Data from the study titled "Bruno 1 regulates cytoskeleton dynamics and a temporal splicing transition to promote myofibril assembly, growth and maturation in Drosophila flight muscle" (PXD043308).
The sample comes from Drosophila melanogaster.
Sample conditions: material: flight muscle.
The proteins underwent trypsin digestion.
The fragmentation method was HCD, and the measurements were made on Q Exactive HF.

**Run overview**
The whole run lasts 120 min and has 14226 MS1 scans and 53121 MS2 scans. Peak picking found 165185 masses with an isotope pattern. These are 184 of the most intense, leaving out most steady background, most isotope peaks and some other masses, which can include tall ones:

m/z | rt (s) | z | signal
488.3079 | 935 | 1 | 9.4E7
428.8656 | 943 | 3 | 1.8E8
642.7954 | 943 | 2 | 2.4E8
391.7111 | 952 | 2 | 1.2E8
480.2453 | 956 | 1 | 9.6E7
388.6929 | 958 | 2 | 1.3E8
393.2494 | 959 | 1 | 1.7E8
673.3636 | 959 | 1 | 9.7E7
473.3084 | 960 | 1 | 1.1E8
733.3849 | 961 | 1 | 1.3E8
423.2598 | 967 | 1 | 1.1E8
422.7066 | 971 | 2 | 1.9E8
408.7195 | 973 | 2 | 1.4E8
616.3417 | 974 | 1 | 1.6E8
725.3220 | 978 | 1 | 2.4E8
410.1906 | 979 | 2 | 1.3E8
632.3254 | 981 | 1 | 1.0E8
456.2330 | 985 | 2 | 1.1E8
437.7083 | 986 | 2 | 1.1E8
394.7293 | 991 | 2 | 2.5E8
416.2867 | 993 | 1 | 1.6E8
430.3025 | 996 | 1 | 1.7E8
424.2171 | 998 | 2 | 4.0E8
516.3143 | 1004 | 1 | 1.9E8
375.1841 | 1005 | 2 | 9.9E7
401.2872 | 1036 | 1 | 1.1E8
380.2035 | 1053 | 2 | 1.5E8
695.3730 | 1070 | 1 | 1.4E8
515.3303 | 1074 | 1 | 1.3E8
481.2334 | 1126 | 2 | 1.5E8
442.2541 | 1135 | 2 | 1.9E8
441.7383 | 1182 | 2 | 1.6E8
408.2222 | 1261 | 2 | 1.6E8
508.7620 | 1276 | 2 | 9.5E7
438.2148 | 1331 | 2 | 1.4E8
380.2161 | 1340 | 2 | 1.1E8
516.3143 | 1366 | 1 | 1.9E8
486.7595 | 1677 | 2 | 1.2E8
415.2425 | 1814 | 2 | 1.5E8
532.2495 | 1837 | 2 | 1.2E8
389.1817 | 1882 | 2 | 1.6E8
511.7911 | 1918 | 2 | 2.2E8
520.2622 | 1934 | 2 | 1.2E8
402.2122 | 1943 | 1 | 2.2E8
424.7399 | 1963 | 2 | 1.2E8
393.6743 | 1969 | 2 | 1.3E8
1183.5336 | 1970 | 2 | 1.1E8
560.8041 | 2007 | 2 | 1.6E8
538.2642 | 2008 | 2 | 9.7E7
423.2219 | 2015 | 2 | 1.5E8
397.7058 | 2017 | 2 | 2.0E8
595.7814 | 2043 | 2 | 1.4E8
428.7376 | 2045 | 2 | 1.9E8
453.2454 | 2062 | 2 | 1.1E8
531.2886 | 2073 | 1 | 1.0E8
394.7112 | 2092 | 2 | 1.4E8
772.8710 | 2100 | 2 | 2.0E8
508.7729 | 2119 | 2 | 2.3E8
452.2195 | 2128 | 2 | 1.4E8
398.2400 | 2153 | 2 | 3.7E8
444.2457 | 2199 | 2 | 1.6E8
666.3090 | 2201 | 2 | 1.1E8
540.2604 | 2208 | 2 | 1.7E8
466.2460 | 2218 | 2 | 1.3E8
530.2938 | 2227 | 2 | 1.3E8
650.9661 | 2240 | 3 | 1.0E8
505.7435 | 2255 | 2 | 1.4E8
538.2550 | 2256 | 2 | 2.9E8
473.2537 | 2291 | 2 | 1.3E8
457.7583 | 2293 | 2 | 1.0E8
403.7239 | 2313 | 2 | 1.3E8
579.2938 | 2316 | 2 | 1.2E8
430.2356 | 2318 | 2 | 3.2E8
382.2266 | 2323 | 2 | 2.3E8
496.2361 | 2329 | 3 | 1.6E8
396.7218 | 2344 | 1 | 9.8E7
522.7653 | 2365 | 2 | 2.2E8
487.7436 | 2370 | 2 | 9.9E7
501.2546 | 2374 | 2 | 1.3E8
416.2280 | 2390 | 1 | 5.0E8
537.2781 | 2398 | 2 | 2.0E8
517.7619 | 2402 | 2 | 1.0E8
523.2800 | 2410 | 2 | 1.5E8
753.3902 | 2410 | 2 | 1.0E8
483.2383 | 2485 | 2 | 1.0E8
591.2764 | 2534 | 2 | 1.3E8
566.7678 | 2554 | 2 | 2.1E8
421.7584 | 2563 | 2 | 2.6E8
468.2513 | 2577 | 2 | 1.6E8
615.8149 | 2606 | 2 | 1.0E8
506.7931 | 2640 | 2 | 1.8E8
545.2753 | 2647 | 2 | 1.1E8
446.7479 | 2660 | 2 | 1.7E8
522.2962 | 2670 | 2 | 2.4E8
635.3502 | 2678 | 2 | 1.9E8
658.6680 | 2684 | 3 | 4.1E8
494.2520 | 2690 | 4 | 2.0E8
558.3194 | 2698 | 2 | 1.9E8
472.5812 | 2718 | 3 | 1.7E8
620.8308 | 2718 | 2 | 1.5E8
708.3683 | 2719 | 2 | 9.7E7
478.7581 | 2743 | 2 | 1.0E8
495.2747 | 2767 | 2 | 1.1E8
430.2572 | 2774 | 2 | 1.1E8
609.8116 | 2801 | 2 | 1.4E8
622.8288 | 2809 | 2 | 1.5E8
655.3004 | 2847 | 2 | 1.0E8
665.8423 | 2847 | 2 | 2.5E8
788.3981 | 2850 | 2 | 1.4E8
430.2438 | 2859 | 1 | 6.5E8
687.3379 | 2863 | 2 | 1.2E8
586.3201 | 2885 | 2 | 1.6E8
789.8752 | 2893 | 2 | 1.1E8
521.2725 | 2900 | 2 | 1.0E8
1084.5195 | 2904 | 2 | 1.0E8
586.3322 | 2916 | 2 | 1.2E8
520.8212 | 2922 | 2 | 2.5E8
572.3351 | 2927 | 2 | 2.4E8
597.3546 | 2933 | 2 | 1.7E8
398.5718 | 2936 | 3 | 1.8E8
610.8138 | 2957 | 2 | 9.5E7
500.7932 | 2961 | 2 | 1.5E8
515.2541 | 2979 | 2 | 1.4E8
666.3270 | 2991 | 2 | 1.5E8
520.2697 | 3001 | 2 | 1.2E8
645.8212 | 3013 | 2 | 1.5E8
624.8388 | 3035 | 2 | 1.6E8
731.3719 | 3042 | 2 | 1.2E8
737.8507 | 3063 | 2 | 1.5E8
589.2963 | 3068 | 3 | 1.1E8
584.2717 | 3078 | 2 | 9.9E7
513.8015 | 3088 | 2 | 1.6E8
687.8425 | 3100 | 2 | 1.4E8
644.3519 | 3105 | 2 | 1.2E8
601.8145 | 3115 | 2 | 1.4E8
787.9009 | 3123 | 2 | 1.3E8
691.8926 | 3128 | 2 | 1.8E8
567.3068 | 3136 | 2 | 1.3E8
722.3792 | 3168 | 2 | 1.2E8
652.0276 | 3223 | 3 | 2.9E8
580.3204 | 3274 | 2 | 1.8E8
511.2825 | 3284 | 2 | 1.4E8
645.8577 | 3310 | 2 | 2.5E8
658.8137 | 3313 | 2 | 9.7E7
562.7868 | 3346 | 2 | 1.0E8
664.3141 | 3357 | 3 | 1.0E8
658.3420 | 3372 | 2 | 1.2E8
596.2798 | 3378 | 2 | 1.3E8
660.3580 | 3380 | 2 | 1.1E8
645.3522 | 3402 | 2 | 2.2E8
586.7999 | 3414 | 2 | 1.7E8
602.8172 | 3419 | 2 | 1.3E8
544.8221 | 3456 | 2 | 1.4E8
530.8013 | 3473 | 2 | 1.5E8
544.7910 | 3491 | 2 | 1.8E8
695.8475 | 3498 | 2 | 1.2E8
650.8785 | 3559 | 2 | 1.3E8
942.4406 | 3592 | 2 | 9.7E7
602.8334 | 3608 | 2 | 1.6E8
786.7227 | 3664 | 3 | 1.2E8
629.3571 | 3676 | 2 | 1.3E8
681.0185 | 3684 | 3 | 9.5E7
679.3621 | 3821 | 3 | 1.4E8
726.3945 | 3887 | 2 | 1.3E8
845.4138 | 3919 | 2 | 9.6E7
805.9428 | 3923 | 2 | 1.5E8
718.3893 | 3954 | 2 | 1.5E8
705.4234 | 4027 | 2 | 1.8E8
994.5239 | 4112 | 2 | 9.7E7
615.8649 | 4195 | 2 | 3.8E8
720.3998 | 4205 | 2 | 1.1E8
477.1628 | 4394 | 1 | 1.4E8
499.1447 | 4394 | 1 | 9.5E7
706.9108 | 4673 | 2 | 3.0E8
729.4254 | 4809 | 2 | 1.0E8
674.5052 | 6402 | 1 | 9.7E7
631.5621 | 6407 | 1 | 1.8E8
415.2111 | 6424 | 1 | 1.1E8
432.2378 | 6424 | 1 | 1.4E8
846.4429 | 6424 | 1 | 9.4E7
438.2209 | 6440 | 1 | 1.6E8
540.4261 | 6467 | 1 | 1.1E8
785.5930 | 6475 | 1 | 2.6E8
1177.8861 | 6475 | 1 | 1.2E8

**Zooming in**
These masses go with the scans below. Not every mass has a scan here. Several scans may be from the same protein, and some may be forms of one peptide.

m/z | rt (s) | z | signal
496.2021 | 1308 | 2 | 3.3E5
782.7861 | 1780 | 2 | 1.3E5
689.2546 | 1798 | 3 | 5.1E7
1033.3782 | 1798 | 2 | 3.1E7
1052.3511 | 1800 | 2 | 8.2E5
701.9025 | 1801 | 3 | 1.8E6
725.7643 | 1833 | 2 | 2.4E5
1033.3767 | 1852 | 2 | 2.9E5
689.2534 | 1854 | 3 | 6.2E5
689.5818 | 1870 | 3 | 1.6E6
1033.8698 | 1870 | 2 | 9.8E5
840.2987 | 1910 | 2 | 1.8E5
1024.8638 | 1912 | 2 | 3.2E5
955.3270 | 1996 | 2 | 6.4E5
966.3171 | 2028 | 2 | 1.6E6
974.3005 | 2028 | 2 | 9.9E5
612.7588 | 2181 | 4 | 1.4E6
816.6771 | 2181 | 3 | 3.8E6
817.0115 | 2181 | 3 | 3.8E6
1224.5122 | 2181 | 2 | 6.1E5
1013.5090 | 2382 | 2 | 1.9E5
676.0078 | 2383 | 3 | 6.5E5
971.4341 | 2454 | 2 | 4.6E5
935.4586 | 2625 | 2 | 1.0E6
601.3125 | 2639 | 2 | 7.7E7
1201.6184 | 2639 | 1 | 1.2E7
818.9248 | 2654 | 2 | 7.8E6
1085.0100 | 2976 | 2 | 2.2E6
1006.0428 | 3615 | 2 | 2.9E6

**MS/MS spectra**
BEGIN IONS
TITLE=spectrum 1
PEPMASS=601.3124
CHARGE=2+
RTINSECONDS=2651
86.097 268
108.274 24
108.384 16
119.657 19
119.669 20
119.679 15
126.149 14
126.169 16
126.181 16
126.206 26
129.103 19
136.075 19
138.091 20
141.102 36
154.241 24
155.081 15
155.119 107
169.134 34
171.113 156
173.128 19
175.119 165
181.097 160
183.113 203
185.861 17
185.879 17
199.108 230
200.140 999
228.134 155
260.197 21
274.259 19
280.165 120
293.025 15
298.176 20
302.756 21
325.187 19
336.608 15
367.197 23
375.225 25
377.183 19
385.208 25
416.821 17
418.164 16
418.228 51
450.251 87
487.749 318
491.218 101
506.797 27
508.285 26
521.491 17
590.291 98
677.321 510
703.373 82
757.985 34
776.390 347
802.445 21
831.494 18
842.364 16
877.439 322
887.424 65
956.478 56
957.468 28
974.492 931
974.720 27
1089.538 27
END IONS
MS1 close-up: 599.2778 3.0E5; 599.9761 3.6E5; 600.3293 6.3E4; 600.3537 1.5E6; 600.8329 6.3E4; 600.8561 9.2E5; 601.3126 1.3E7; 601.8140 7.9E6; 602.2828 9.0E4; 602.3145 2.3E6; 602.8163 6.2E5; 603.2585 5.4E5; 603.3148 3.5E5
Marked peaks:
m/z 200.14: a2
m/z 974.49: y9
m/z 677.32: y6
m/z 776.39: y7
m/z 877.44: y8
m/z 487.75: y9 2+
m/z 86.10: L/I immonium
m/z 199.11: internal PT
m/z 175.12: y1
m/z 181.10: internal PT-H2O
m/z 171.11: internal PT-CO
m/z 228.13: b2
m/z 280.17: internal PTV-H2O
m/z 491.22: y4
m/z 590.29: y5
m/z 956.48: y9-H2O
m/z 957.47: y9-NH3
m/z 385.21: internal PTVS
m/z 298.18: internal PTV
m/z 325.19: b3
Plausible peptides: {"NLPTVSVNSDR": 0.99}
Source protein: Fat-body protein 1 (Fbp1, Q04691)

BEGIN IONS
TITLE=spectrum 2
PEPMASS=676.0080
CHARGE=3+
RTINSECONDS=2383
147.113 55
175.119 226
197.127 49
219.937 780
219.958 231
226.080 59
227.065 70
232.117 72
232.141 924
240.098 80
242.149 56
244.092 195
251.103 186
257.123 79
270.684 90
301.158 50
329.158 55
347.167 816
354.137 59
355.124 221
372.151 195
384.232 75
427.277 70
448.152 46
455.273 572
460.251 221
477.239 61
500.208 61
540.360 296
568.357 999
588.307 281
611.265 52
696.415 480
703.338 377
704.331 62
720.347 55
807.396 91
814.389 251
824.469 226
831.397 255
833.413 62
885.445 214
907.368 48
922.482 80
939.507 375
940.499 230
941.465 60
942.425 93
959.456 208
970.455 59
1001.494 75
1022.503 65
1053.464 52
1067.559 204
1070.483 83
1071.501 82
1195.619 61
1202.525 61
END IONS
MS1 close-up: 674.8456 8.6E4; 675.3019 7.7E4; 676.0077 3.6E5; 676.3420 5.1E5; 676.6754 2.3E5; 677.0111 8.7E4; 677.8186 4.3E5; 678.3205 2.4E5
Marked peaks:
m/z 568.36: b5
m/z 232.14: y2
m/z 347.17: y3
m/z 455.27: b4
m/z 696.42: b6
m/z 703.34: y6
m/z 939.51: b8
m/z 540.36: a5
m/z 588.31: y5
m/z 831.40: y7
m/z 175.12: y1
m/z 824.47: b7
m/z 460.25: y4
m/z 959.46: y8
m/z 1067.56: b9
m/z 244.09: internal QD
m/z 372.15: internal QQD
m/z 942.43: y8-NH3
m/z 1070.48: y9-NH3
m/z 922.48: b8-NH3
m/z 257.12: internal QQ
m/z 384.23: b3
m/z 427.28: a4
m/z 1195.62: b10
m/z 500.21: internal QQDQ
m/z 242.15: internal IQ
m/z 329.16: y3-H2O
Plausible peptides: {"RLNAIQQDQQQDQLN[+0.9840]GR": 0.99}
Source protein: Fat-body protein 1 (Fbp1, Q04691)

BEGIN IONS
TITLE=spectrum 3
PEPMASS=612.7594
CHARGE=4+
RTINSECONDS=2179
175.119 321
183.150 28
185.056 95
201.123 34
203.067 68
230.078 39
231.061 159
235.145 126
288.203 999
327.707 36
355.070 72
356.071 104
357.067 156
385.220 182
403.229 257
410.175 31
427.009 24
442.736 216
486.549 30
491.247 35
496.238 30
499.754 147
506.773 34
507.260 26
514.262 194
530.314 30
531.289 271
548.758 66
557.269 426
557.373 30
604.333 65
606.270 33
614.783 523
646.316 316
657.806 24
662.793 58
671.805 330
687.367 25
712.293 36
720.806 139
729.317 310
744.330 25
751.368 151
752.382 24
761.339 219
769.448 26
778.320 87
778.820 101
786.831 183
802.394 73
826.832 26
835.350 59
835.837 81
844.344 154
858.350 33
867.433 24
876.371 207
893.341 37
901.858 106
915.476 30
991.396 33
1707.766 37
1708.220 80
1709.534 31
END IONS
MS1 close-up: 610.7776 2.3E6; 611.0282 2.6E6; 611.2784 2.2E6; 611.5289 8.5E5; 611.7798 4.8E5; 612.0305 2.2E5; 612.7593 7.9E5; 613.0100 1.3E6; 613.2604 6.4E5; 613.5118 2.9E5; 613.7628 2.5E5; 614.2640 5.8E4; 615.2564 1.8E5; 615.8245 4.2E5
Marked peaks:
m/z 288.20: y2
m/z 614.78: b10 2+
m/z 557.27: b9 2+
m/z 671.81: b11 2+
m/z 175.12: y1
m/z 646.32: y5
m/z 729.32: b12 2+
m/z 531.29: y4
m/z 403.23: y3
m/z 761.34: y6
m/z 442.74: b7 2+
m/z 876.37: y7
m/z 514.26: y4-NH3
m/z 786.83: b13 2+
m/z 385.22: b6 2+
m/z 231.06: internal DD
m/z 844.34: b14 2+
m/z 499.75: b8 2+
m/z 720.81: b12-NH3 2+
m/z 901.86: b15 2+
m/z 778.82: b13-NH3 2+ M+1
m/z 778.32: b13-NH3 2+
m/z 835.84: b14-NH3 2+
m/z 203.07: internal DD-CO
m/z 548.76: b9-NH3 2+
m/z 662.79: b11-H2O 2+
m/z 230.08: internal DN
m/z 893.34: b15-NH3 2+
m/z 327.71: b5 2+
m/z 491.25: b8-NH3 2+
m/z 606.27: b10-NH3 2+
m/z 991.40: y8
m/z 486.55: b12 3+
m/z 867.43: b7-NH3
Plausible peptides: {"LLRRDDDNDDNDDDDDQDIR": 0.99}
Source protein: Fat-body protein 1 (Fbp1, Q04691)

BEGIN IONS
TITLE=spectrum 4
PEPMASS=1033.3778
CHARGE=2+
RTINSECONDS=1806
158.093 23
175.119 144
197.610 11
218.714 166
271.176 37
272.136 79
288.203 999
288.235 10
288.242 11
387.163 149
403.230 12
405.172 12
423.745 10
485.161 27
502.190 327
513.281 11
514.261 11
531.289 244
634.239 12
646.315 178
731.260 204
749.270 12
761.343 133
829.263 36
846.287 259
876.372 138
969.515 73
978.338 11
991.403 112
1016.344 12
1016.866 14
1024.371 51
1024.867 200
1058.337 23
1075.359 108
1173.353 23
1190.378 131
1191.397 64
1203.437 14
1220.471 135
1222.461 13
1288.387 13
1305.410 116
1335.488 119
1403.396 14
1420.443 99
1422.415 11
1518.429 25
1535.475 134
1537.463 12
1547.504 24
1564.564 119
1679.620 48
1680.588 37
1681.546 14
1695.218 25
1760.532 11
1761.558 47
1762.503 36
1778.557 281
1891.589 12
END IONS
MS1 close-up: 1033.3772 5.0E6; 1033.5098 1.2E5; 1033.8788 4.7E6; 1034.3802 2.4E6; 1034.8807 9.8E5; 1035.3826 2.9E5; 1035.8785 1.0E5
Relative to scan 3, this peptide measures about 382.27 Da lighter. Recurring here: scan 3's y1, y2, y3, y4, y5, y6, y7 and y8.
Marked peaks:
m/z 288.20: y2
m/z 502.19: b4
m/z 1778.56: b15
m/z 846.29: b7
m/z 531.29: y4
m/z 731.26: b6
m/z 1024.87: precursor-NH3 2+
m/z 646.32: y5
m/z 387.16: b3
m/z 175.12: y1
m/z 876.37: y7
m/z 1220.47: y10
m/z 1535.48: b13
m/z 761.34: y6
m/z 1190.38: b10
m/z 1564.56: y13
m/z 1335.49: y11
m/z 1305.41: b11
m/z 991.40: y8
m/z 1075.36: b9
m/z 1420.44: b12
m/z 272.14: b2
m/z 1024.37: precursor-H2O 2+
m/z 271.18: y2-NH3
m/z 829.26: b7-NH3
m/z 485.16: b4-NH3
m/z 1518.43: b13-NH3
m/z 1058.34: b9-NH3
m/z 1173.35: b10-NH3
m/z 158.09: y1-NH3
m/z 1203.44: y10-NH3
m/z 1288.39: b11-NH3
m/z 403.23: y3
m/z 514.26: y4-NH3
m/z 1760.53: b15-H2O
m/z 513.28: y4-H2O
Plausible peptides: {"RDDDNDDNDDDDDQDIR": 0.99}
Source protein: Fat-body protein 1 (Fbp1, Q04691)

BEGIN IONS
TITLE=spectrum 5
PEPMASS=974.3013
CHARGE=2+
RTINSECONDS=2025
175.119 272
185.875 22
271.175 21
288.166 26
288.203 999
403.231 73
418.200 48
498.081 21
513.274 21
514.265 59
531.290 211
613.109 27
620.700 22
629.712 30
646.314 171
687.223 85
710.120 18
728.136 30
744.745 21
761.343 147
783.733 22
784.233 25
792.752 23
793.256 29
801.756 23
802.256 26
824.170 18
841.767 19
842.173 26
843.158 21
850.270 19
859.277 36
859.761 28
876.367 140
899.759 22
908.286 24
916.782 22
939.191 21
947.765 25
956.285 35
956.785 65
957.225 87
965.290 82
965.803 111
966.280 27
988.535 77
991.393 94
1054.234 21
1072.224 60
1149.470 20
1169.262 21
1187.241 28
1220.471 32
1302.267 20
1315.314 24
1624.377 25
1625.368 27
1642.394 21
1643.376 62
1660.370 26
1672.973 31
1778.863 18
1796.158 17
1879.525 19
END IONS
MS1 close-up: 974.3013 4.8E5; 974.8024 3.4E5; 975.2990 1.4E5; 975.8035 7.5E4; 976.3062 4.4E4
Marked peaks: nothing assigned
Plausible peptides: none found

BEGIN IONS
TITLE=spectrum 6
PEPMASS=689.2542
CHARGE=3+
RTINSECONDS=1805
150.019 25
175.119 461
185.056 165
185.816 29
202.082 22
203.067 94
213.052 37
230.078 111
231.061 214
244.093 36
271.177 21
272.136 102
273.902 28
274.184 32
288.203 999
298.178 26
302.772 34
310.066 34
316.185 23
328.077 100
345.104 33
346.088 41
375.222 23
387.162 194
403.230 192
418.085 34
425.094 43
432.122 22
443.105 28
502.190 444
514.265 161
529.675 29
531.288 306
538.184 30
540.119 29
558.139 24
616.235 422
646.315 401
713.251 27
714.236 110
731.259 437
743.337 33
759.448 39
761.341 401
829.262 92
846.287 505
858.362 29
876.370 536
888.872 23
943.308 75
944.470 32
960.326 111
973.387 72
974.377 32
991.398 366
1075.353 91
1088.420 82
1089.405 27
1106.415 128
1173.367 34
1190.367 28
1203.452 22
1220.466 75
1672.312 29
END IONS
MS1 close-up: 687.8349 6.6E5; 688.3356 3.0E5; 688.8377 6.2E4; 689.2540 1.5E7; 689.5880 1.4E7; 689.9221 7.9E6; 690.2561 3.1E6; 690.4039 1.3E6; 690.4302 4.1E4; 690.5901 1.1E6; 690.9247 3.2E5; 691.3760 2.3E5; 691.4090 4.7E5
The same neutral mass as scan 4, at another charge and at about the same time. Shared peaks include scan 4's y2, y3, y4, y5, y6, y7, y8 and y10.
Marked peaks:
m/z 288.20: y2
m/z 876.37: y7
m/z 846.29: b7
m/z 175.12: y1
m/z 502.19: b4
m/z 731.26: b6
m/z 616.24: b5
m/z 646.32: y5
m/z 761.34: y6
m/z 991.40: y8
m/z 531.29: y4
m/z 231.06: internal DD
m/z 387.16: b3
m/z 403.23: y3
m/z 514.27: y4-NH3
m/z 1106.42: y9
m/z 960.33: b8
m/z 230.08: internal DN
m/z 714.24: b6-NH3
m/z 272.14: b2
m/z 203.07: internal DD-CO
m/z 829.26: b7-NH3
m/z 1075.35: b9
m/z 1088.42: y9-H2O
m/z 1220.47: y10
m/z 943.31: b8-NH3
m/z 973.39: y8-H2O
m/z 346.09: internal DDD
m/z 244.09: internal DQ
m/z 1173.37: b10-NH3
m/z 345.10: internal DDN
m/z 743.34: y6-H2O
m/z 974.38: y8-NH3
m/z 538.18: b9 2+
m/z 858.36: y7-H2O
m/z 529.68: b9-NH3 2+
m/z 713.25: b6-H2O
m/z 1089.41: y9-NH3
m/z 1203.45: y10-NH3
m/z 202.08: internal DN-CO
m/z 271.18: y2-NH3
Plausible peptides: {"RDDDNDDNDDDDDQDIR": 0.99}
Source protein: Fat-body protein 1 (Fbp1, Q04691)

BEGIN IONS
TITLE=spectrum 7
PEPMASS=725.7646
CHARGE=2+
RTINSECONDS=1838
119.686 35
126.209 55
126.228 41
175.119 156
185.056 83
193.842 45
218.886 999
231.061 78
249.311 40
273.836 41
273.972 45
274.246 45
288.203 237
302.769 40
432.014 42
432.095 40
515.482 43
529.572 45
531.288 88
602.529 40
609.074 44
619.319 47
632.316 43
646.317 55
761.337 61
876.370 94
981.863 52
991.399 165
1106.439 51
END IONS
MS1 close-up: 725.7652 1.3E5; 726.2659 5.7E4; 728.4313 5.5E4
Against scan 6, the neutral mass is about 615.23 Da lighter. The peaks in common include scan 6's y1, y2, y4, y5, y6, y7 and y8. Moved by the same mass: that scan's b7 to 231.06 (b2 here).
Marked peaks:
m/z 288.20: y2
m/z 991.40: y8
m/z 175.12: y1
m/z 876.37: y7
m/z 531.29: y4
m/z 231.06: b2
m/z 761.34: y6
m/z 646.32: y5
Plausible peptides: {"DDNDDDDDQDIR": 0.99}
Source protein: Fat-body protein 1 (Fbp1, Q04691)

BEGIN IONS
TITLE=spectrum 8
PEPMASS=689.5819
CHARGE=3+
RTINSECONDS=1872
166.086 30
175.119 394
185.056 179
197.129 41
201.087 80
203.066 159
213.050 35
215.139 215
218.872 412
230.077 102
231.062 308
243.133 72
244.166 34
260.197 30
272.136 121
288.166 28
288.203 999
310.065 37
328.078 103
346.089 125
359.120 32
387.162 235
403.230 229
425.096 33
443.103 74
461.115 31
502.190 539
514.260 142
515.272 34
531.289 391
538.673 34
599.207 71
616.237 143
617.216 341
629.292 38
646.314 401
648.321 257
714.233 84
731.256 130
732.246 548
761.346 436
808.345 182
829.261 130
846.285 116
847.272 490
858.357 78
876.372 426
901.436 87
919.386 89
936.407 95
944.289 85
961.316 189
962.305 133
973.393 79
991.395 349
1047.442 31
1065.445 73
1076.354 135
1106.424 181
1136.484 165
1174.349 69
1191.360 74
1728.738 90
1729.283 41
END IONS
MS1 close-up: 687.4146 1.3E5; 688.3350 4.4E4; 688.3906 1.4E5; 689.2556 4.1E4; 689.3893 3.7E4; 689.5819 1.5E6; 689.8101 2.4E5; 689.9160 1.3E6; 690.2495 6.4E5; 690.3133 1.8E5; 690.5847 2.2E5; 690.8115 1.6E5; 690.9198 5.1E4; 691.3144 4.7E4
Compared with scan 4, this peptide measures about 0.98 Da heavier. Shared peaks include scan 4's y1, y2, y3, y4, y5, y6, y7 and y8. Moved by the same mass: scan 4's b6 to 732.25, b7 to 847.27, b10 to 1191.36.
Marked peaks:
m/z 288.20: y2
m/z 732.25: b6
m/z 502.19: b4
m/z 847.27: b7
m/z 761.35: y6
m/z 876.37: y7
m/z 646.31: y5
m/z 175.12: y1
m/z 531.29: y4
m/z 991.40: y8
m/z 617.22: b5
m/z 231.06: internal DD
m/z 387.16: b3
m/z 403.23: y3
m/z 961.32: b8
m/z 1106.42: y9
m/z 203.07: internal DD-CO
m/z 514.26: y4-NH3
m/z 829.26: b7-H2O
m/z 346.09: internal DDD
m/z 272.14: b2
m/z 230.08: internal DN
m/z 944.29: b8-NH3
m/z 714.23: b6-H2O
m/z 973.39: y8-H2O
m/z 858.36: y7-H2O
m/z 1191.36: b10
m/z 599.21: b5-H2O
m/z 1174.35: b10-NH3
m/z 629.29: y5-NH3
m/z 538.67: b9 2+
m/z 359.12: internal DDQ
m/z 461.12: internal DDDN[+0.9840]
Plausible peptides: {"RDDDN[+0.9840]DDNDDDDDQDIR": 0.70, "RDDDNDDN[+0.9840]DDDDDQDIR": 0.25}
Source protein: Fat-body protein 1 (Fbp1, Q04691)

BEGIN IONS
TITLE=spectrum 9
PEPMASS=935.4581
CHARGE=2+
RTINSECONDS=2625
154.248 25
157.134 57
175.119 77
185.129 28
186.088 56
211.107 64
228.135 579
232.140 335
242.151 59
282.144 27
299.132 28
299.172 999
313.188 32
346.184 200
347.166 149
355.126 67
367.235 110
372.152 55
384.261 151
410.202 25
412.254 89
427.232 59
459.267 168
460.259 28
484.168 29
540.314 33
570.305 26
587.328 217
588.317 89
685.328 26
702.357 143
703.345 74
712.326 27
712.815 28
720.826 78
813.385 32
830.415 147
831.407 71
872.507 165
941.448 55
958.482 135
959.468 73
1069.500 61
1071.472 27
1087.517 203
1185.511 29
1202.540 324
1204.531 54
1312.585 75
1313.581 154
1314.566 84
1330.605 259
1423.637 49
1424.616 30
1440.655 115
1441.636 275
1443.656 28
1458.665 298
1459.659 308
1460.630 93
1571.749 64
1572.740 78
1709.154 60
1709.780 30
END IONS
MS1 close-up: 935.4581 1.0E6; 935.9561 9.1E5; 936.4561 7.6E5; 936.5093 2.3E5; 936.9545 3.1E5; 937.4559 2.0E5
Against scan 2, this peptide measures about 156.10 Da lighter. Recurring here: scan 2's y1 and y2. Shifted by that mass: that scan's b3 to 228.14 (b2 here), b4 to 299.17 (b3 here), b5 to 412.25 (b4 here), b6 to 540.31 (b5 here).
Marked peaks:
m/z 299.17: b3
m/z 228.14: b2
m/z 232.14: y2
m/z 1202.54: y10
m/z 1459.66: y12 M+1
m/z 1458.67: y12
m/z 1441.64: y12-NH3
m/z 1330.61: y11
m/z 587.33: y5
m/z 1087.52: y9
m/z 346.18: y3
m/z 459.27: y4
m/z 1313.58: y11-NH3
m/z 384.26: a4
m/z 830.42: y7
m/z 702.36: y6
m/z 958.48: y8
m/z 1440.66: y12-H2O
m/z 412.25: b4
m/z 1572.74: y13 M+1
m/z 720.83: y12-H2O 2+
m/z 175.12: y1
m/z 1312.59: y11-H2O
m/z 1571.75: y13
m/z 211.11: b2-NH3
m/z 1069.50: y9-H2O
m/z 427.23: internal NAIQ
m/z 242.15: internal IQ
m/z 157.13: internal AI-CO
m/z 186.09: internal NA
m/z 372.15: internal QQD
m/z 941.45: y8-NH3
m/z 540.31: b5
m/z 813.39: y7-NH3
m/z 313.19: internal AIQ
m/z 1185.51: y10-NH3
m/z 185.13: internal AI
m/z 282.14: b3-NH3
m/z 570.31: y5-NH3
m/z 685.33: y6-NH3
Plausible peptides: {"LNAIQQDQ[+0.9840]QQDQLNGR": 0.70, "LNAIQQDQQ[+0.9840]QDQLNGR": 0.25}
Source protein: Fat-body protein 1 (Fbp1, Q04691)

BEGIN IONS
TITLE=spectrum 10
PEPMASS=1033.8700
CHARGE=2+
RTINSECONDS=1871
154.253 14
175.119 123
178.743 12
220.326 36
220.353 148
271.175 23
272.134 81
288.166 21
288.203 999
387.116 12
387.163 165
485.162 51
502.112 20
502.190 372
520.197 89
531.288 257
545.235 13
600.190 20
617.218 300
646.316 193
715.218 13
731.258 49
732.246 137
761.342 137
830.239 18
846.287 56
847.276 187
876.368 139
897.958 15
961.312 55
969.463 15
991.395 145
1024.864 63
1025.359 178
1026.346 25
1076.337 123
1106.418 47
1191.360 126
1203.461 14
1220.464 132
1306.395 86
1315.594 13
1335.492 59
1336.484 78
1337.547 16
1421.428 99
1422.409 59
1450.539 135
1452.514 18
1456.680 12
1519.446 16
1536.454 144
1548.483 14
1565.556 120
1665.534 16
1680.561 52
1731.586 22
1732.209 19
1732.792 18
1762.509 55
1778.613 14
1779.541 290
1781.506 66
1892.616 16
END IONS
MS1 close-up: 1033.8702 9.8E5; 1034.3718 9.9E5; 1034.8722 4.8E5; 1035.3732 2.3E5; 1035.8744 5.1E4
Relative to scan 4, the neutral mass is about 0.98 Da heavier. Recurring here: scan 4's y2, y4, y5, y6, y7, y8, y10 and y11. Shifted by that mass: scan 4's b6 to 732.25, b7 to 847.28, b9 to 1076.34, b10 to 1191.36, b11 to 1306.40.
Marked peaks:
m/z 288.20: y2
m/z 502.19: b4
m/z 617.22: b5
m/z 1779.54: b15
m/z 531.29: y4
m/z 646.32: y5
m/z 847.28: b7
m/z 1025.36: precursor-NH3 2+
m/z 387.16: b3
m/z 991.40: y8
m/z 1536.45: b13
m/z 876.37: y7
m/z 732.25: b6
m/z 761.34: y6
m/z 1220.46: y10
m/z 1191.36: b10
m/z 175.12: y1
m/z 1076.34: b9
m/z 1565.56: y13
m/z 1421.43: b12
m/z 1306.40: b11
m/z 272.13: b2
m/z 1336.48: y11 M+1
m/z 1024.86: precursor-H2O 2+
m/z 1335.49: y11
m/z 961.31: b8
m/z 1762.51: b15-NH3
m/z 1680.56: y14
m/z 485.16: b4-NH3
m/z 1106.42: y9
m/z 271.18: y2-NH3
m/z 600.19: b5-NH3
m/z 830.24: b7-NH3
m/z 1892.62: b16
m/z 715.22: b6-NH3
Plausible peptides: {"RDDDN[+0.9840]DDNDDDDDQDIR": 0.99}
Source protein: Fat-body protein 1 (Fbp1, Q04691)

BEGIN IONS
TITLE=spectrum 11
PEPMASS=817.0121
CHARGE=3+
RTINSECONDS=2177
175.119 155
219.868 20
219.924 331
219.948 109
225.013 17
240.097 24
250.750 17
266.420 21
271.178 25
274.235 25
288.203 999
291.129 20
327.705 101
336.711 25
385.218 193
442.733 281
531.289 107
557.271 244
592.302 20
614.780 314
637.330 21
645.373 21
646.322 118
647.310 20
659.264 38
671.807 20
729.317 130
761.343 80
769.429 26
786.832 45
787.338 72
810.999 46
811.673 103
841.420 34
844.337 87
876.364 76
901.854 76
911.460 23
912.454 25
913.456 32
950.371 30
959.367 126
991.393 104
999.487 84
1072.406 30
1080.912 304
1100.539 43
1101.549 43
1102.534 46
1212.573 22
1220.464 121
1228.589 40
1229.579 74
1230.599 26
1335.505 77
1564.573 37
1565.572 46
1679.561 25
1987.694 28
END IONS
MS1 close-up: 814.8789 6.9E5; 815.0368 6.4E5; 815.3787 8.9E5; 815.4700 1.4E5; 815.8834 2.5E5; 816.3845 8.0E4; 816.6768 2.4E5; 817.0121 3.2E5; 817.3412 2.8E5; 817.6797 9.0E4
Marked peaks:
m/z 288.20: y2
m/z 614.78: b10 2+
m/z 1080.91: b18 2+
m/z 442.73: b7 2+
m/z 557.27: b9 2+
m/z 385.22: b6 2+
m/z 175.12: y1
m/z 729.32: b12 2+
m/z 959.37: b16 2+
m/z 1220.46: y10
m/z 646.32: y5
m/z 531.29: y4
m/z 991.39: y8
m/z 327.71: b5 2+
m/z 844.34: b14 2+
m/z 761.34: y6
m/z 1335.51: y11
m/z 876.36: y7
m/z 901.85: b15 2+
m/z 787.34: b13 2+ M+1
m/z 1565.57: y13 M+1
m/z 811.00: precursor-NH3 3+
m/z 786.83: b13 2+
m/z 1564.57: y13
m/z 950.37: b16-H2O 2+
m/z 1072.41: b18-NH3 2+
m/z 769.43: b6
m/z 1679.56: y14
m/z 271.18: y2-NH3
m/z 671.81: b11 2+
Plausible peptides: {"LLRRDDDNDDNDDDDDQDIR selected as M+1": 0.99}
Source protein: Fat-body protein 1 (Fbp1, Q04691)

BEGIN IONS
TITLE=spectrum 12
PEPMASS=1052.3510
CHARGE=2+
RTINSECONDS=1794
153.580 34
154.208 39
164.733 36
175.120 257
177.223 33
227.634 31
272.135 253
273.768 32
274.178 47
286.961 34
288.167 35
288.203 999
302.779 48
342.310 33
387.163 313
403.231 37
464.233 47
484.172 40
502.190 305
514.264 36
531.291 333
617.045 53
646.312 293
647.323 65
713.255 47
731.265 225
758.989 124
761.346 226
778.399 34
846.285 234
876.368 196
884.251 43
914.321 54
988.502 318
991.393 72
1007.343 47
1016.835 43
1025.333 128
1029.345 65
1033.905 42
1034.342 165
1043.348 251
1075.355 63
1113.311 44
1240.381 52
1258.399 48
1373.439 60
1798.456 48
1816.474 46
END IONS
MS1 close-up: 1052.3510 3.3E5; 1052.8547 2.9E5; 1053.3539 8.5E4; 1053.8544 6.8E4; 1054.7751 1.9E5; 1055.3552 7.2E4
Compared with scan 4, the neutral mass is about 37.95 Da heavier. Shared peaks include that scan's b9, y1, y2, y3, y4, y5, y6 and y7. Shifted by that mass: that scan's b15 to 1816.47, y8 to 1029.35, y10 to 1258.40, y11 to 1373.44.
Marked peaks:
m/z 288.20: y2
m/z 531.29: y4
m/z 387.16: b3
m/z 502.19: b4
m/z 646.31: y5
m/z 175.12: y1
m/z 272.14: b2
m/z 1043.35: precursor-H2O 2+
m/z 846.29: b7
m/z 761.35: y6
m/z 731.27: b6
m/z 876.37: y7
m/z 1029.35: y8
m/z 1075.36: b9
m/z 1373.44: y11
m/z 1258.40: y10
m/z 713.26: b6-H2O
m/z 1816.47: b15
m/z 484.17: b4-H2O
m/z 403.23: y3
m/z 514.26: y4-NH3
Plausible peptides: {"RDDDNDDNDDDDDQDIR with a calcium ion in place of two protons (+37.947 Da); the site is not settled": 0.90}
Source protein: Fat-body protein 1 (Fbp1, Q04691)

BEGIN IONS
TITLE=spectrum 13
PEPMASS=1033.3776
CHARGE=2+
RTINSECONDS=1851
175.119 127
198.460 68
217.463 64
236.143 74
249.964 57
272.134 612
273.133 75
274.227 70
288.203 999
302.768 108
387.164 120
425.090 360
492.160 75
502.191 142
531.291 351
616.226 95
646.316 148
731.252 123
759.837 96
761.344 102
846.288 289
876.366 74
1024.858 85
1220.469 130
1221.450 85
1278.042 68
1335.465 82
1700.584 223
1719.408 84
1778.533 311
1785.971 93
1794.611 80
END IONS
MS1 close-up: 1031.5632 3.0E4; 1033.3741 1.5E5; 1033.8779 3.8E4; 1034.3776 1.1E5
The same neutral mass as scan 6, at another charge. The peaks in common include scan 6's b7, y1, y2, y4, y5, y6, y7 and y10.
Marked peaks:
m/z 288.20: y2
m/z 272.13: b2
m/z 531.29: y4
m/z 1778.53: b15
m/z 846.29: b7
m/z 646.32: y5
m/z 502.19: b4
m/z 1220.47: y10
m/z 175.12: y1
m/z 731.25: b6
m/z 387.16: b3
m/z 761.34: y6
m/z 616.23: b5
m/z 1024.86: precursor-NH3 2+
m/z 1794.61: y15
m/z 876.37: y7
Plausible peptides: {"RDDDNDDNDDDDDQDIR": 0.99}
Source protein: Fat-body protein 1 (Fbp1, Q04691)

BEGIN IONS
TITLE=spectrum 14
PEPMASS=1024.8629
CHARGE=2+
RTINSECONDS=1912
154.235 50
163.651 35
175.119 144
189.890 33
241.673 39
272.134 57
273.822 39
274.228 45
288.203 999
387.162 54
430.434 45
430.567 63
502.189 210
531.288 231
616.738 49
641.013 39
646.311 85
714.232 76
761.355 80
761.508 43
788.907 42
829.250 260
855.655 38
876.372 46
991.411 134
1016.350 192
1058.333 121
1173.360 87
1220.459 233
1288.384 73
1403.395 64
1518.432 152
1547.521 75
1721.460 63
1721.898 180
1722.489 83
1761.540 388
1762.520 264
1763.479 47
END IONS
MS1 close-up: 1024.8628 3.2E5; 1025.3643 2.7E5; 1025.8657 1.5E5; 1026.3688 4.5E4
Compared with scan 13, the neutral mass is about 17.03 Da lighter. The peaks in common include scan 13's b4, y1, y2, y4, y5, y6, y7 and y10. Moved by the same mass: scan 13's b6 to 714.23, b7 to 829.25, b15 to 1761.54.
Marked peaks:
m/z 288.20: y2
m/z 1761.54: b15
m/z 829.25: b7
m/z 1220.46: y10
m/z 531.29: y4
m/z 502.19: b4
m/z 1016.35: precursor-NH3 2+
m/z 1518.43: b13
m/z 175.12: y1
m/z 991.41: y8
m/z 1058.33: b9
m/z 1173.36: b10
m/z 646.31: y5
m/z 761.36: y6
m/z 714.23: b6
m/z 1547.52: y13
m/z 1288.38: b11
m/z 1403.40: b12
m/z 272.13: b2
m/z 387.16: b3
m/z 876.37: y7
Plausible peptides: {"RDDDN[-17.0265]DDNDDDDDQDIR": 0.75}
Source protein: Fat-body protein 1 (Fbp1, Q04691), if the peptide is right

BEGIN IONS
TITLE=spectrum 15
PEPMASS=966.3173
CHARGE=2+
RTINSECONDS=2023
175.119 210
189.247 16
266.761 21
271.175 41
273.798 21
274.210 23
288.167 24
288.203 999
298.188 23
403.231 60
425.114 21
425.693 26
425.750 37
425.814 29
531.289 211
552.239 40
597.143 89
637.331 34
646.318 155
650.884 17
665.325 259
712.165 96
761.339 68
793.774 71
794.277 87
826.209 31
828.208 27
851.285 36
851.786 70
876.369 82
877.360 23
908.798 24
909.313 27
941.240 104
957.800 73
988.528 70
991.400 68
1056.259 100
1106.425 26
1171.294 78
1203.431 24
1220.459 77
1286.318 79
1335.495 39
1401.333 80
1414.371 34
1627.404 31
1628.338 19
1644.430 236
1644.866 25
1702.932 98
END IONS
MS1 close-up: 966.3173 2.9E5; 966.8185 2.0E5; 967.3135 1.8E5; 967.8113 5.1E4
Marked peaks: nothing assigned
Plausible peptides: unassigned

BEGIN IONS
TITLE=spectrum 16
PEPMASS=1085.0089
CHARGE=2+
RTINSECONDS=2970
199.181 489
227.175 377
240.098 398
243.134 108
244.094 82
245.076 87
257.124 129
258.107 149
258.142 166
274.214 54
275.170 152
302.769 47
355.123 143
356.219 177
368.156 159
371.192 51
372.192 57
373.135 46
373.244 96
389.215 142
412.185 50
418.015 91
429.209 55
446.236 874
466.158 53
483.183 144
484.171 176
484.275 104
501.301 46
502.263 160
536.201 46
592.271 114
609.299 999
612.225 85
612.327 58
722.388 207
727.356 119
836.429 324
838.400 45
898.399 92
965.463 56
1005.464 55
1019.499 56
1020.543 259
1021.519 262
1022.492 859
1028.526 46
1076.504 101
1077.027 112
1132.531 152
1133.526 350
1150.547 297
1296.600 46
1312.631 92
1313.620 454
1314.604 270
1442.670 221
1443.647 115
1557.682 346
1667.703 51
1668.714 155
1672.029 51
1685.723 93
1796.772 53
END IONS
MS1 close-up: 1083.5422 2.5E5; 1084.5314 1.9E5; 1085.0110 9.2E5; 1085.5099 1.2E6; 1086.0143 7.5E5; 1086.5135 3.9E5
Marked peaks:
m/z 609.30: y5
m/z 446.24: y4
m/z 1022.49: y9
m/z 199.18: a2
m/z 1313.62: y11
m/z 240.10: internal EQ-H2O
m/z 227.18: b2
m/z 1133.53: y10-NH3
m/z 1557.68: y13
m/z 836.43: y7
m/z 1150.55: y10
m/z 1442.67: y12
m/z 722.39: y6
m/z 356.22: b3
m/z 258.14: y2-NH3
m/z 1668.71: y14-NH3
m/z 275.17: y2
m/z 258.11: internal EQ
m/z 355.12: internal QDE-H2O
m/z 389.22: y3
m/z 257.12: internal QQ
m/z 727.36: b6
m/z 592.27: y5-NH3
m/z 243.13: internal LE
m/z 484.28: b4
m/z 1076.50: precursor-NH3 2+
m/z 1685.72: y14
m/z 898.40: y15-H2O 2+
m/z 245.08: internal DE
m/z 244.09: internal QD
m/z 612.33: b5
m/z 372.19: y3-NH3
m/z 965.46: y8
m/z 1005.46: y9-NH3
m/z 429.21: y4-NH3
m/z 1796.77: y15-NH3
m/z 371.19: internal LEQ
m/z 1667.70: y14-H2O
m/z 373.14: internal QDE
m/z 536.20: internal QDEY
m/z 1296.60: y11-NH3
m/z 838.40: b7-H2O
Plausible peptides: {"LLEQQDEYQGQ[+0.9840]NIYGNQK": 0.90, "LLEQQDEYQGQN[+0.9840]IYGNQK": 0.05}
Source protein: Fat-body protein 1 (Fbp1, Q04691)

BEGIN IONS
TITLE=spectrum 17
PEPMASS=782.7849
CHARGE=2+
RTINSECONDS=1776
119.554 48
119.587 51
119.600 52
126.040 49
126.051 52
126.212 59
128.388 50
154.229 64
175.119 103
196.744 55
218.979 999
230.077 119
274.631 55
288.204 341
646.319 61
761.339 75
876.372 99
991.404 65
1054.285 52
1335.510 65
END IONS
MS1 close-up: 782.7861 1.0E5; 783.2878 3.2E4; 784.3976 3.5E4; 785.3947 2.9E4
Compared with scan 7, this peptide measures about 114.04 Da heavier. Shared peaks include that scan's y1, y2, y5, y6, y7 and y8.
Marked peaks:
m/z 288.20: y2
m/z 230.08: b2
m/z 175.12: y1
m/z 876.37: y7
m/z 761.34: y6
m/z 991.40: y8
m/z 1335.51: y11
m/z 646.32: y5
Plausible peptides: {"NDDNDDDDDQDIR": 0.99}
Source protein: Fat-body protein 1 (Fbp1, Q04691)

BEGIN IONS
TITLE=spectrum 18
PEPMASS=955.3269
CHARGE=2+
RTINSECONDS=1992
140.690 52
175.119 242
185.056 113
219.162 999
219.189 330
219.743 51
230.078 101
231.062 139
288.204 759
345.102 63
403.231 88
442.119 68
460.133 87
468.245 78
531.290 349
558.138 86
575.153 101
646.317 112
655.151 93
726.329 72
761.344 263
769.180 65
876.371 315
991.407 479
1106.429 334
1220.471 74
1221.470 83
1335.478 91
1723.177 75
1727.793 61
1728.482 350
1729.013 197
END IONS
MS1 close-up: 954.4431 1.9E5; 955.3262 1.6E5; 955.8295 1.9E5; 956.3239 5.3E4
Against scan 13, the neutral mass is about 156.10 Da lighter. Recurring here: scan 13's y1, y2, y4, y5, y6, y7 and y10. Moved by the same mass: scan 13's b3 to 231.06 (b2 here), b5 to 460.13 (b4 here).
Marked peaks:
m/z 288.20: y2
m/z 991.41: y8
m/z 531.29: y4
m/z 1106.43: y9
m/z 876.37: y7
m/z 761.34: y6
m/z 175.12: y1
m/z 231.06: b2
m/z 646.32: y5
m/z 230.08: internal DN
m/z 403.23: y3
m/z 460.13: b4
m/z 558.14: b5-NH3
m/z 1221.47: y10 M+1
m/z 1220.47: y10
m/z 442.12: b4-H2O
m/z 345.10: internal DDN
Plausible peptides: {"DDDNDDNDDDDDQDIR": 0.99}
Source protein: Fat-body protein 1 (Fbp1, Q04691)

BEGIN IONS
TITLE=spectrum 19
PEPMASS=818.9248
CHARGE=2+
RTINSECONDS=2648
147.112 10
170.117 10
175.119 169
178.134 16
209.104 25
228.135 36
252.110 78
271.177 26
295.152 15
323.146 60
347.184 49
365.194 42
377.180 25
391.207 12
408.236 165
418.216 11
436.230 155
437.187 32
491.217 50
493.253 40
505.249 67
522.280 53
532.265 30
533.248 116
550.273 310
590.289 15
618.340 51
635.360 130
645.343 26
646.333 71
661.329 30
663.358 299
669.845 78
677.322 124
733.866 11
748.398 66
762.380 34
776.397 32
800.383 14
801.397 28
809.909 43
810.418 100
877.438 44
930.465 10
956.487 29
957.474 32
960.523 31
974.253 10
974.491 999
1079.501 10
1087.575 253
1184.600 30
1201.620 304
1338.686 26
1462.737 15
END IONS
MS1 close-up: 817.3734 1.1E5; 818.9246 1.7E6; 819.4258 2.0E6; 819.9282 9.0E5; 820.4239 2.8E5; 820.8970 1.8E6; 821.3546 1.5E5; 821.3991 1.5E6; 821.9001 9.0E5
Relative to scan 1, the neutral mass is about 435.22 Da heavier. Shared peaks include scan 1's y1, y4, y5, y6, y7, y8 and y9. Moved by the same mass: that scan's b2 to 663.36 (b7 here).
Marked peaks:
m/z 974.49: y9
m/z 550.27: b6
m/z 1201.62: y11
m/z 663.36: b7
m/z 1087.58: y10
m/z 175.12: y1
m/z 408.24: a5
m/z 436.23: b5
m/z 635.36: a7
m/z 677.32: y6
m/z 533.25: b6-NH3
m/z 810.42: precursor-NH3 2+
m/z 669.85: y12 2+
m/z 252.11: internal HN
m/z 646.33: b7-NH3
m/z 323.15: internal AHN
m/z 522.28: a6
m/z 491.22: y4
m/z 877.44: y8
m/z 365.19: internal HNL
m/z 228.14: b3
m/z 762.38: y15 2+
m/z 776.40: y7
m/z 957.47: y9-NH3
m/z 960.52: b10
m/z 661.33: y12-NH3 2+
m/z 1184.60: y11-NH3
m/z 532.27: b6-H2O
m/z 956.49: y9-H2O
m/z 645.34: b7-H2O
m/z 1338.69: y12
m/z 209.10: internal AH
m/z 377.18: y3
m/z 590.29: y5
m/z 1462.74: b15
m/z 733.87: y14 2+
m/z 418.22: b5-H2O
Plausible peptides: {"IGGAHNLPTVSVNSDR": 0.99}
Source protein: Fat-body protein 1 (Fbp1, Q04691)

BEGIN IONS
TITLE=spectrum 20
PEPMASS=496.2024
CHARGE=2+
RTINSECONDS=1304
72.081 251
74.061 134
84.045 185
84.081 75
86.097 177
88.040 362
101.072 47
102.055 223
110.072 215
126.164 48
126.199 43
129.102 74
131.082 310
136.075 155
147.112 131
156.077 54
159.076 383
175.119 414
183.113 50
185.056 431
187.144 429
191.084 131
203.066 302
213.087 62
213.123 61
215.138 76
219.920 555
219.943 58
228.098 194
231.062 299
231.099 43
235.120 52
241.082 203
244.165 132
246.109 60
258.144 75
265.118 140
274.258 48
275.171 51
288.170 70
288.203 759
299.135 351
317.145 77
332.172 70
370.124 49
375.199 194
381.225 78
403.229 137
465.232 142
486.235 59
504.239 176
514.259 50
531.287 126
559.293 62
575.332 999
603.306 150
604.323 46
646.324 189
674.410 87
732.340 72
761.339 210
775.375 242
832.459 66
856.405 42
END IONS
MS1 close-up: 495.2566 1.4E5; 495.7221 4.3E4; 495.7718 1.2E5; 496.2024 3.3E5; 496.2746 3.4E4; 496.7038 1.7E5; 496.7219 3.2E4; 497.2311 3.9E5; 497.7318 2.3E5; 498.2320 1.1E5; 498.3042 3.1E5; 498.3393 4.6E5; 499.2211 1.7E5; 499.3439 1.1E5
Against scan 7, the neutral mass is about 459.12 Da lighter. The peaks in common include that scan's b2, y1, y2, y4, y5 and y6.
Marked peaks:
m/z 288.20: y2
m/z 175.12: y1
m/z 88.04: a1
m/z 203.07: a2
m/z 231.06: b2
m/z 761.34: y6
m/z 646.32: y5
m/z 84.05: Q-NH3 immonium
m/z 86.10: L/I immonium
m/z 403.23: y3
m/z 531.29: y4
m/z 514.26: y4-NH3
m/z 101.07: Q immonium
Plausible peptides: {"DDDDQDIR": 0.99}
Source protein: Fat-body protein 1 (Fbp1, Q04691)

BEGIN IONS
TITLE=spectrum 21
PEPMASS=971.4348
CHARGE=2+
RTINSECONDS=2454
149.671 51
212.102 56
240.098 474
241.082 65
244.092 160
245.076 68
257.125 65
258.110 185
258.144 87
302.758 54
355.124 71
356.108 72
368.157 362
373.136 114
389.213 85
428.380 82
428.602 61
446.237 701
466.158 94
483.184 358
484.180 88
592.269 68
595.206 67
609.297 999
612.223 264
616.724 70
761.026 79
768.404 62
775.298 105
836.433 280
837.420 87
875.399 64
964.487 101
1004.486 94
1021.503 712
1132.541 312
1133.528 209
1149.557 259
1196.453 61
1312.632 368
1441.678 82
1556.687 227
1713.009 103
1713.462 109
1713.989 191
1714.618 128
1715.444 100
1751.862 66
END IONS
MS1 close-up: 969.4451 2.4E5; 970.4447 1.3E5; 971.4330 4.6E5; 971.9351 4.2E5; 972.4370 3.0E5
Compared with scan 16, the neutral mass is about 227.15 Da lighter. Shared peaks include scan 16's y3, y4, y5 and y7.
Marked peaks:
m/z 609.30: y5
m/z 1021.50: y9
m/z 446.24: y4
m/z 240.10: b2-H2O
m/z 1312.63: y11
m/z 368.16: b3-H2O
m/z 483.18: b4-H2O
m/z 1132.54: y10-NH3
m/z 836.43: y7
m/z 612.22: b5-H2O
m/z 1149.56: y10
m/z 1556.69: y13
m/z 258.11: b2
m/z 244.09: internal QD
m/z 373.14: internal QDE
m/z 775.30: b6-H2O
m/z 964.49: y8
m/z 1004.49: y9-NH3
m/z 258.14: y2-NH3
m/z 389.21: y3
m/z 1441.68: y12
m/z 355.12: internal QDE-H2O
m/z 245.08: internal DE
m/z 592.27: y5-NH3
m/z 257.13: internal QQ
m/z 241.08: b2-NH3
Plausible peptides: {"EQQDEYQGQNIYGNQK": 0.99}
Source protein: Fat-body protein 1 (Fbp1, Q04691)

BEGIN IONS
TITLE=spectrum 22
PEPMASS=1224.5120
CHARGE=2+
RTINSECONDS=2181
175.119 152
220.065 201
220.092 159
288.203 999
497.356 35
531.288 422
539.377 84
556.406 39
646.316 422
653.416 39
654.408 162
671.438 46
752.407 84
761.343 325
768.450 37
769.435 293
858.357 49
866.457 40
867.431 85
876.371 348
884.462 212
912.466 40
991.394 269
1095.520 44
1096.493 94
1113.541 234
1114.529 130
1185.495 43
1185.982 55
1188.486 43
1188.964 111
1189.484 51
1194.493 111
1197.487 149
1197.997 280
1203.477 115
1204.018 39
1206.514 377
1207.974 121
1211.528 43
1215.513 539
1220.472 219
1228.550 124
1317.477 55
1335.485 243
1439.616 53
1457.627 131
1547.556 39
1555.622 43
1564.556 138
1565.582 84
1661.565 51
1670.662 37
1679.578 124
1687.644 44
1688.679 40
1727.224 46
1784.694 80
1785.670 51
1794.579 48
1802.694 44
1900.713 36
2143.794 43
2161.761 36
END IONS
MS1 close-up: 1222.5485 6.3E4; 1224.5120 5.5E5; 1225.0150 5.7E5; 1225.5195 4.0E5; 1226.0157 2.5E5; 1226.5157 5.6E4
The same neutral mass as scan 3, in a different charge state and at about the same time. Shared peaks include scan 3's y1, y2, y4, y5, y6, y7 and y8.
Marked peaks:
m/z 288.20: y2
m/z 1215.51: precursor-H2O 2+
m/z 646.32: y5
m/z 531.29: y4
m/z 876.37: y7
m/z 761.34: y6
m/z 769.44: b6
m/z 991.39: y8
m/z 1335.49: y11
m/z 1113.54: b9
m/z 1220.47: y10
m/z 884.46: b7
m/z 654.41: b5
m/z 175.12: y1
m/z 1564.56: y13
m/z 1457.63: b12
m/z 1228.55: b10
m/z 1679.58: y14
m/z 1096.49: b9-NH3
m/z 867.43: b7-NH3
m/z 752.41: b6-NH3
m/z 539.38: b4
m/z 1784.69: b15-H2O
m/z 1317.48: y11-H2O
m/z 1439.62: b12-H2O
m/z 1785.67: b15-NH3
m/z 1661.57: y14-H2O
m/z 858.36: y7-H2O
m/z 1802.69: b15
m/z 1095.52: b9-H2O
m/z 1211.53: b10-NH3
m/z 2143.79: b18-NH3
m/z 1555.62: b13-NH3
m/z 866.46: b7-H2O
m/z 1547.56: y13-NH3
m/z 1670.66: b14-NH3
m/z 1900.71: b16-NH3
Plausible peptides: {"LLRRDDDNDDNDDDDDQDIR": 0.99}
Source protein: Fat-body protein 1 (Fbp1, Q04691)

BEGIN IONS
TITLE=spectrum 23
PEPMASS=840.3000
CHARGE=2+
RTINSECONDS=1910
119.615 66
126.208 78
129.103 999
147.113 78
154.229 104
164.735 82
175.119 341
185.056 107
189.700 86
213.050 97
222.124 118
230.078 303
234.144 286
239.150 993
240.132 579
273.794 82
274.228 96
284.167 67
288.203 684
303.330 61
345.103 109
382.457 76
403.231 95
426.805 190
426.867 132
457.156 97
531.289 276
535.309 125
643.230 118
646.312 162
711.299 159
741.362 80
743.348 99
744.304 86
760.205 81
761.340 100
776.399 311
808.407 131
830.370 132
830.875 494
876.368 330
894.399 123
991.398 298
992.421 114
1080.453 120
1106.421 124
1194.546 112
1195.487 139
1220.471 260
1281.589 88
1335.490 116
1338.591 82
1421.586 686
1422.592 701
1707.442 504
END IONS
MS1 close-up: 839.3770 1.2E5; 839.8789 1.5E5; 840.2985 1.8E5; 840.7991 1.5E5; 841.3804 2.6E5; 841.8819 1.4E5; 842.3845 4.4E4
Compared with scan 17, this peptide measures about 115.03 Da heavier. The peaks in common include that scan's y1, y2, y5, y6, y7, y8 and y11. Shifted by that mass: that scan's b2 to 345.10 (b3 here).
Marked peaks:
m/z 288.20: y2
m/z 175.12: y1
m/z 876.37: y7
m/z 230.08: b2
m/z 991.40: y8
m/z 531.29: y4
m/z 1220.47: y10
m/z 646.31: y5
m/z 1106.42: y9
m/z 1335.49: y11
m/z 345.10: b3
m/z 761.34: y6
m/z 213.05: b2-NH3
m/z 403.23: y3
Plausible peptides: {"DNDDNDDDDDQDIR": 0.99}
Source protein: Fat-body protein 1 (Fbp1, Q04691)

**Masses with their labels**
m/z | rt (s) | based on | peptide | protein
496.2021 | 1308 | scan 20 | DDDDQDIR | Fbp1
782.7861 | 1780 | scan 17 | NDDNDDDDDQDIR | Fbp1
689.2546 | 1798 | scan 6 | RDDDNDDNDDDDDQDIR | Fbp1
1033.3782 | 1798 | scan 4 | RDDDNDDNDDDDDQDIR | Fbp1
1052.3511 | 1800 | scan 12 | RDDDNDDNDDDDDQDIR, carrying a calcium ion in place of two protons (+37.947 Da) at an undetermined site | Fbp1
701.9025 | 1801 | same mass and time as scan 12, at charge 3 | RDDDNDDNDDDDDQDIR with a calcium ion in place of two protons (+37.947 Da); the site is not settled | Fbp1
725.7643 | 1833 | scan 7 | DDNDDDDDQDIR | Fbp1
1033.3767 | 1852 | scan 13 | RDDDNDDNDDDDDQDIR | Fbp1
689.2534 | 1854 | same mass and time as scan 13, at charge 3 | RDDDNDDNDDDDDQDIR | Fbp1
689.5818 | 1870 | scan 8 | RDDDN[+0.9840]DDNDDDDDQDIR (site uncertain) | Fbp1
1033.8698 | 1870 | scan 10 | RDDDN[+0.9840]DDNDDDDDQDIR | Fbp1
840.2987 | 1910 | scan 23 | DNDDNDDDDDQDIR | Fbp1
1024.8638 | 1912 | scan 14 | RDDDN[-17.0265]DDNDDDDDQDIR (uncertain) | Fbp1, if the peptide is right
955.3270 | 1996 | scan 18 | DDDNDDNDDDDDQDIR | Fbp1
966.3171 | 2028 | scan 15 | no label | -
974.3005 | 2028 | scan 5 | no label | -
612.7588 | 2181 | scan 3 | LLRRDDDNDDNDDDDDQDIR | Fbp1
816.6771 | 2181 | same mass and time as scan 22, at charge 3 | LLRRDDDNDDNDDDDDQDIR | Fbp1
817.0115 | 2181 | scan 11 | LLRRDDDNDDNDDDDDQDIR selected as M+1 | Fbp1
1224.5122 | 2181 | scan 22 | LLRRDDDNDDNDDDDDQDIR | Fbp1
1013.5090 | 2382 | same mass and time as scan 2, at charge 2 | RLNAIQQDQQQDQLN[+0.9840]GR | Fbp1
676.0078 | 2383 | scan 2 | RLNAIQQDQQQDQLN[+0.9840]GR | Fbp1
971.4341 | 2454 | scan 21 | EQQDEYQGQNIYGNQK | Fbp1
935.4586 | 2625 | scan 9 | LNAIQQDQ[+0.9840]QQDQLNGR (site uncertain) | Fbp1
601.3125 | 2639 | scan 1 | NLPTVSVNSDR | Fbp1
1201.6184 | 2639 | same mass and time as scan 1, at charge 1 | NLPTVSVNSDR | Fbp1
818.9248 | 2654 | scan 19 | IGGAHNLPTVSVNSDR | Fbp1
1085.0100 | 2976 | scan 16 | LLEQQDEYQGQ[+0.9840]NIYGNQK (site uncertain) | Fbp1
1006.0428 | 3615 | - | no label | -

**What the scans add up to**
- Scans 1, 2, 3, 4, 6, 7, 8, 9, 10, 11, 12, 13, 16, 17, 18, 19, 20, 21, 22 and 23: 13 peptides of Fat-body protein 1 (Fbp1, Q04691). These scans cover residues 332-349, 355-374, 391-406 and 414-430 of its 1029 residues. Scan 14 may belong here too.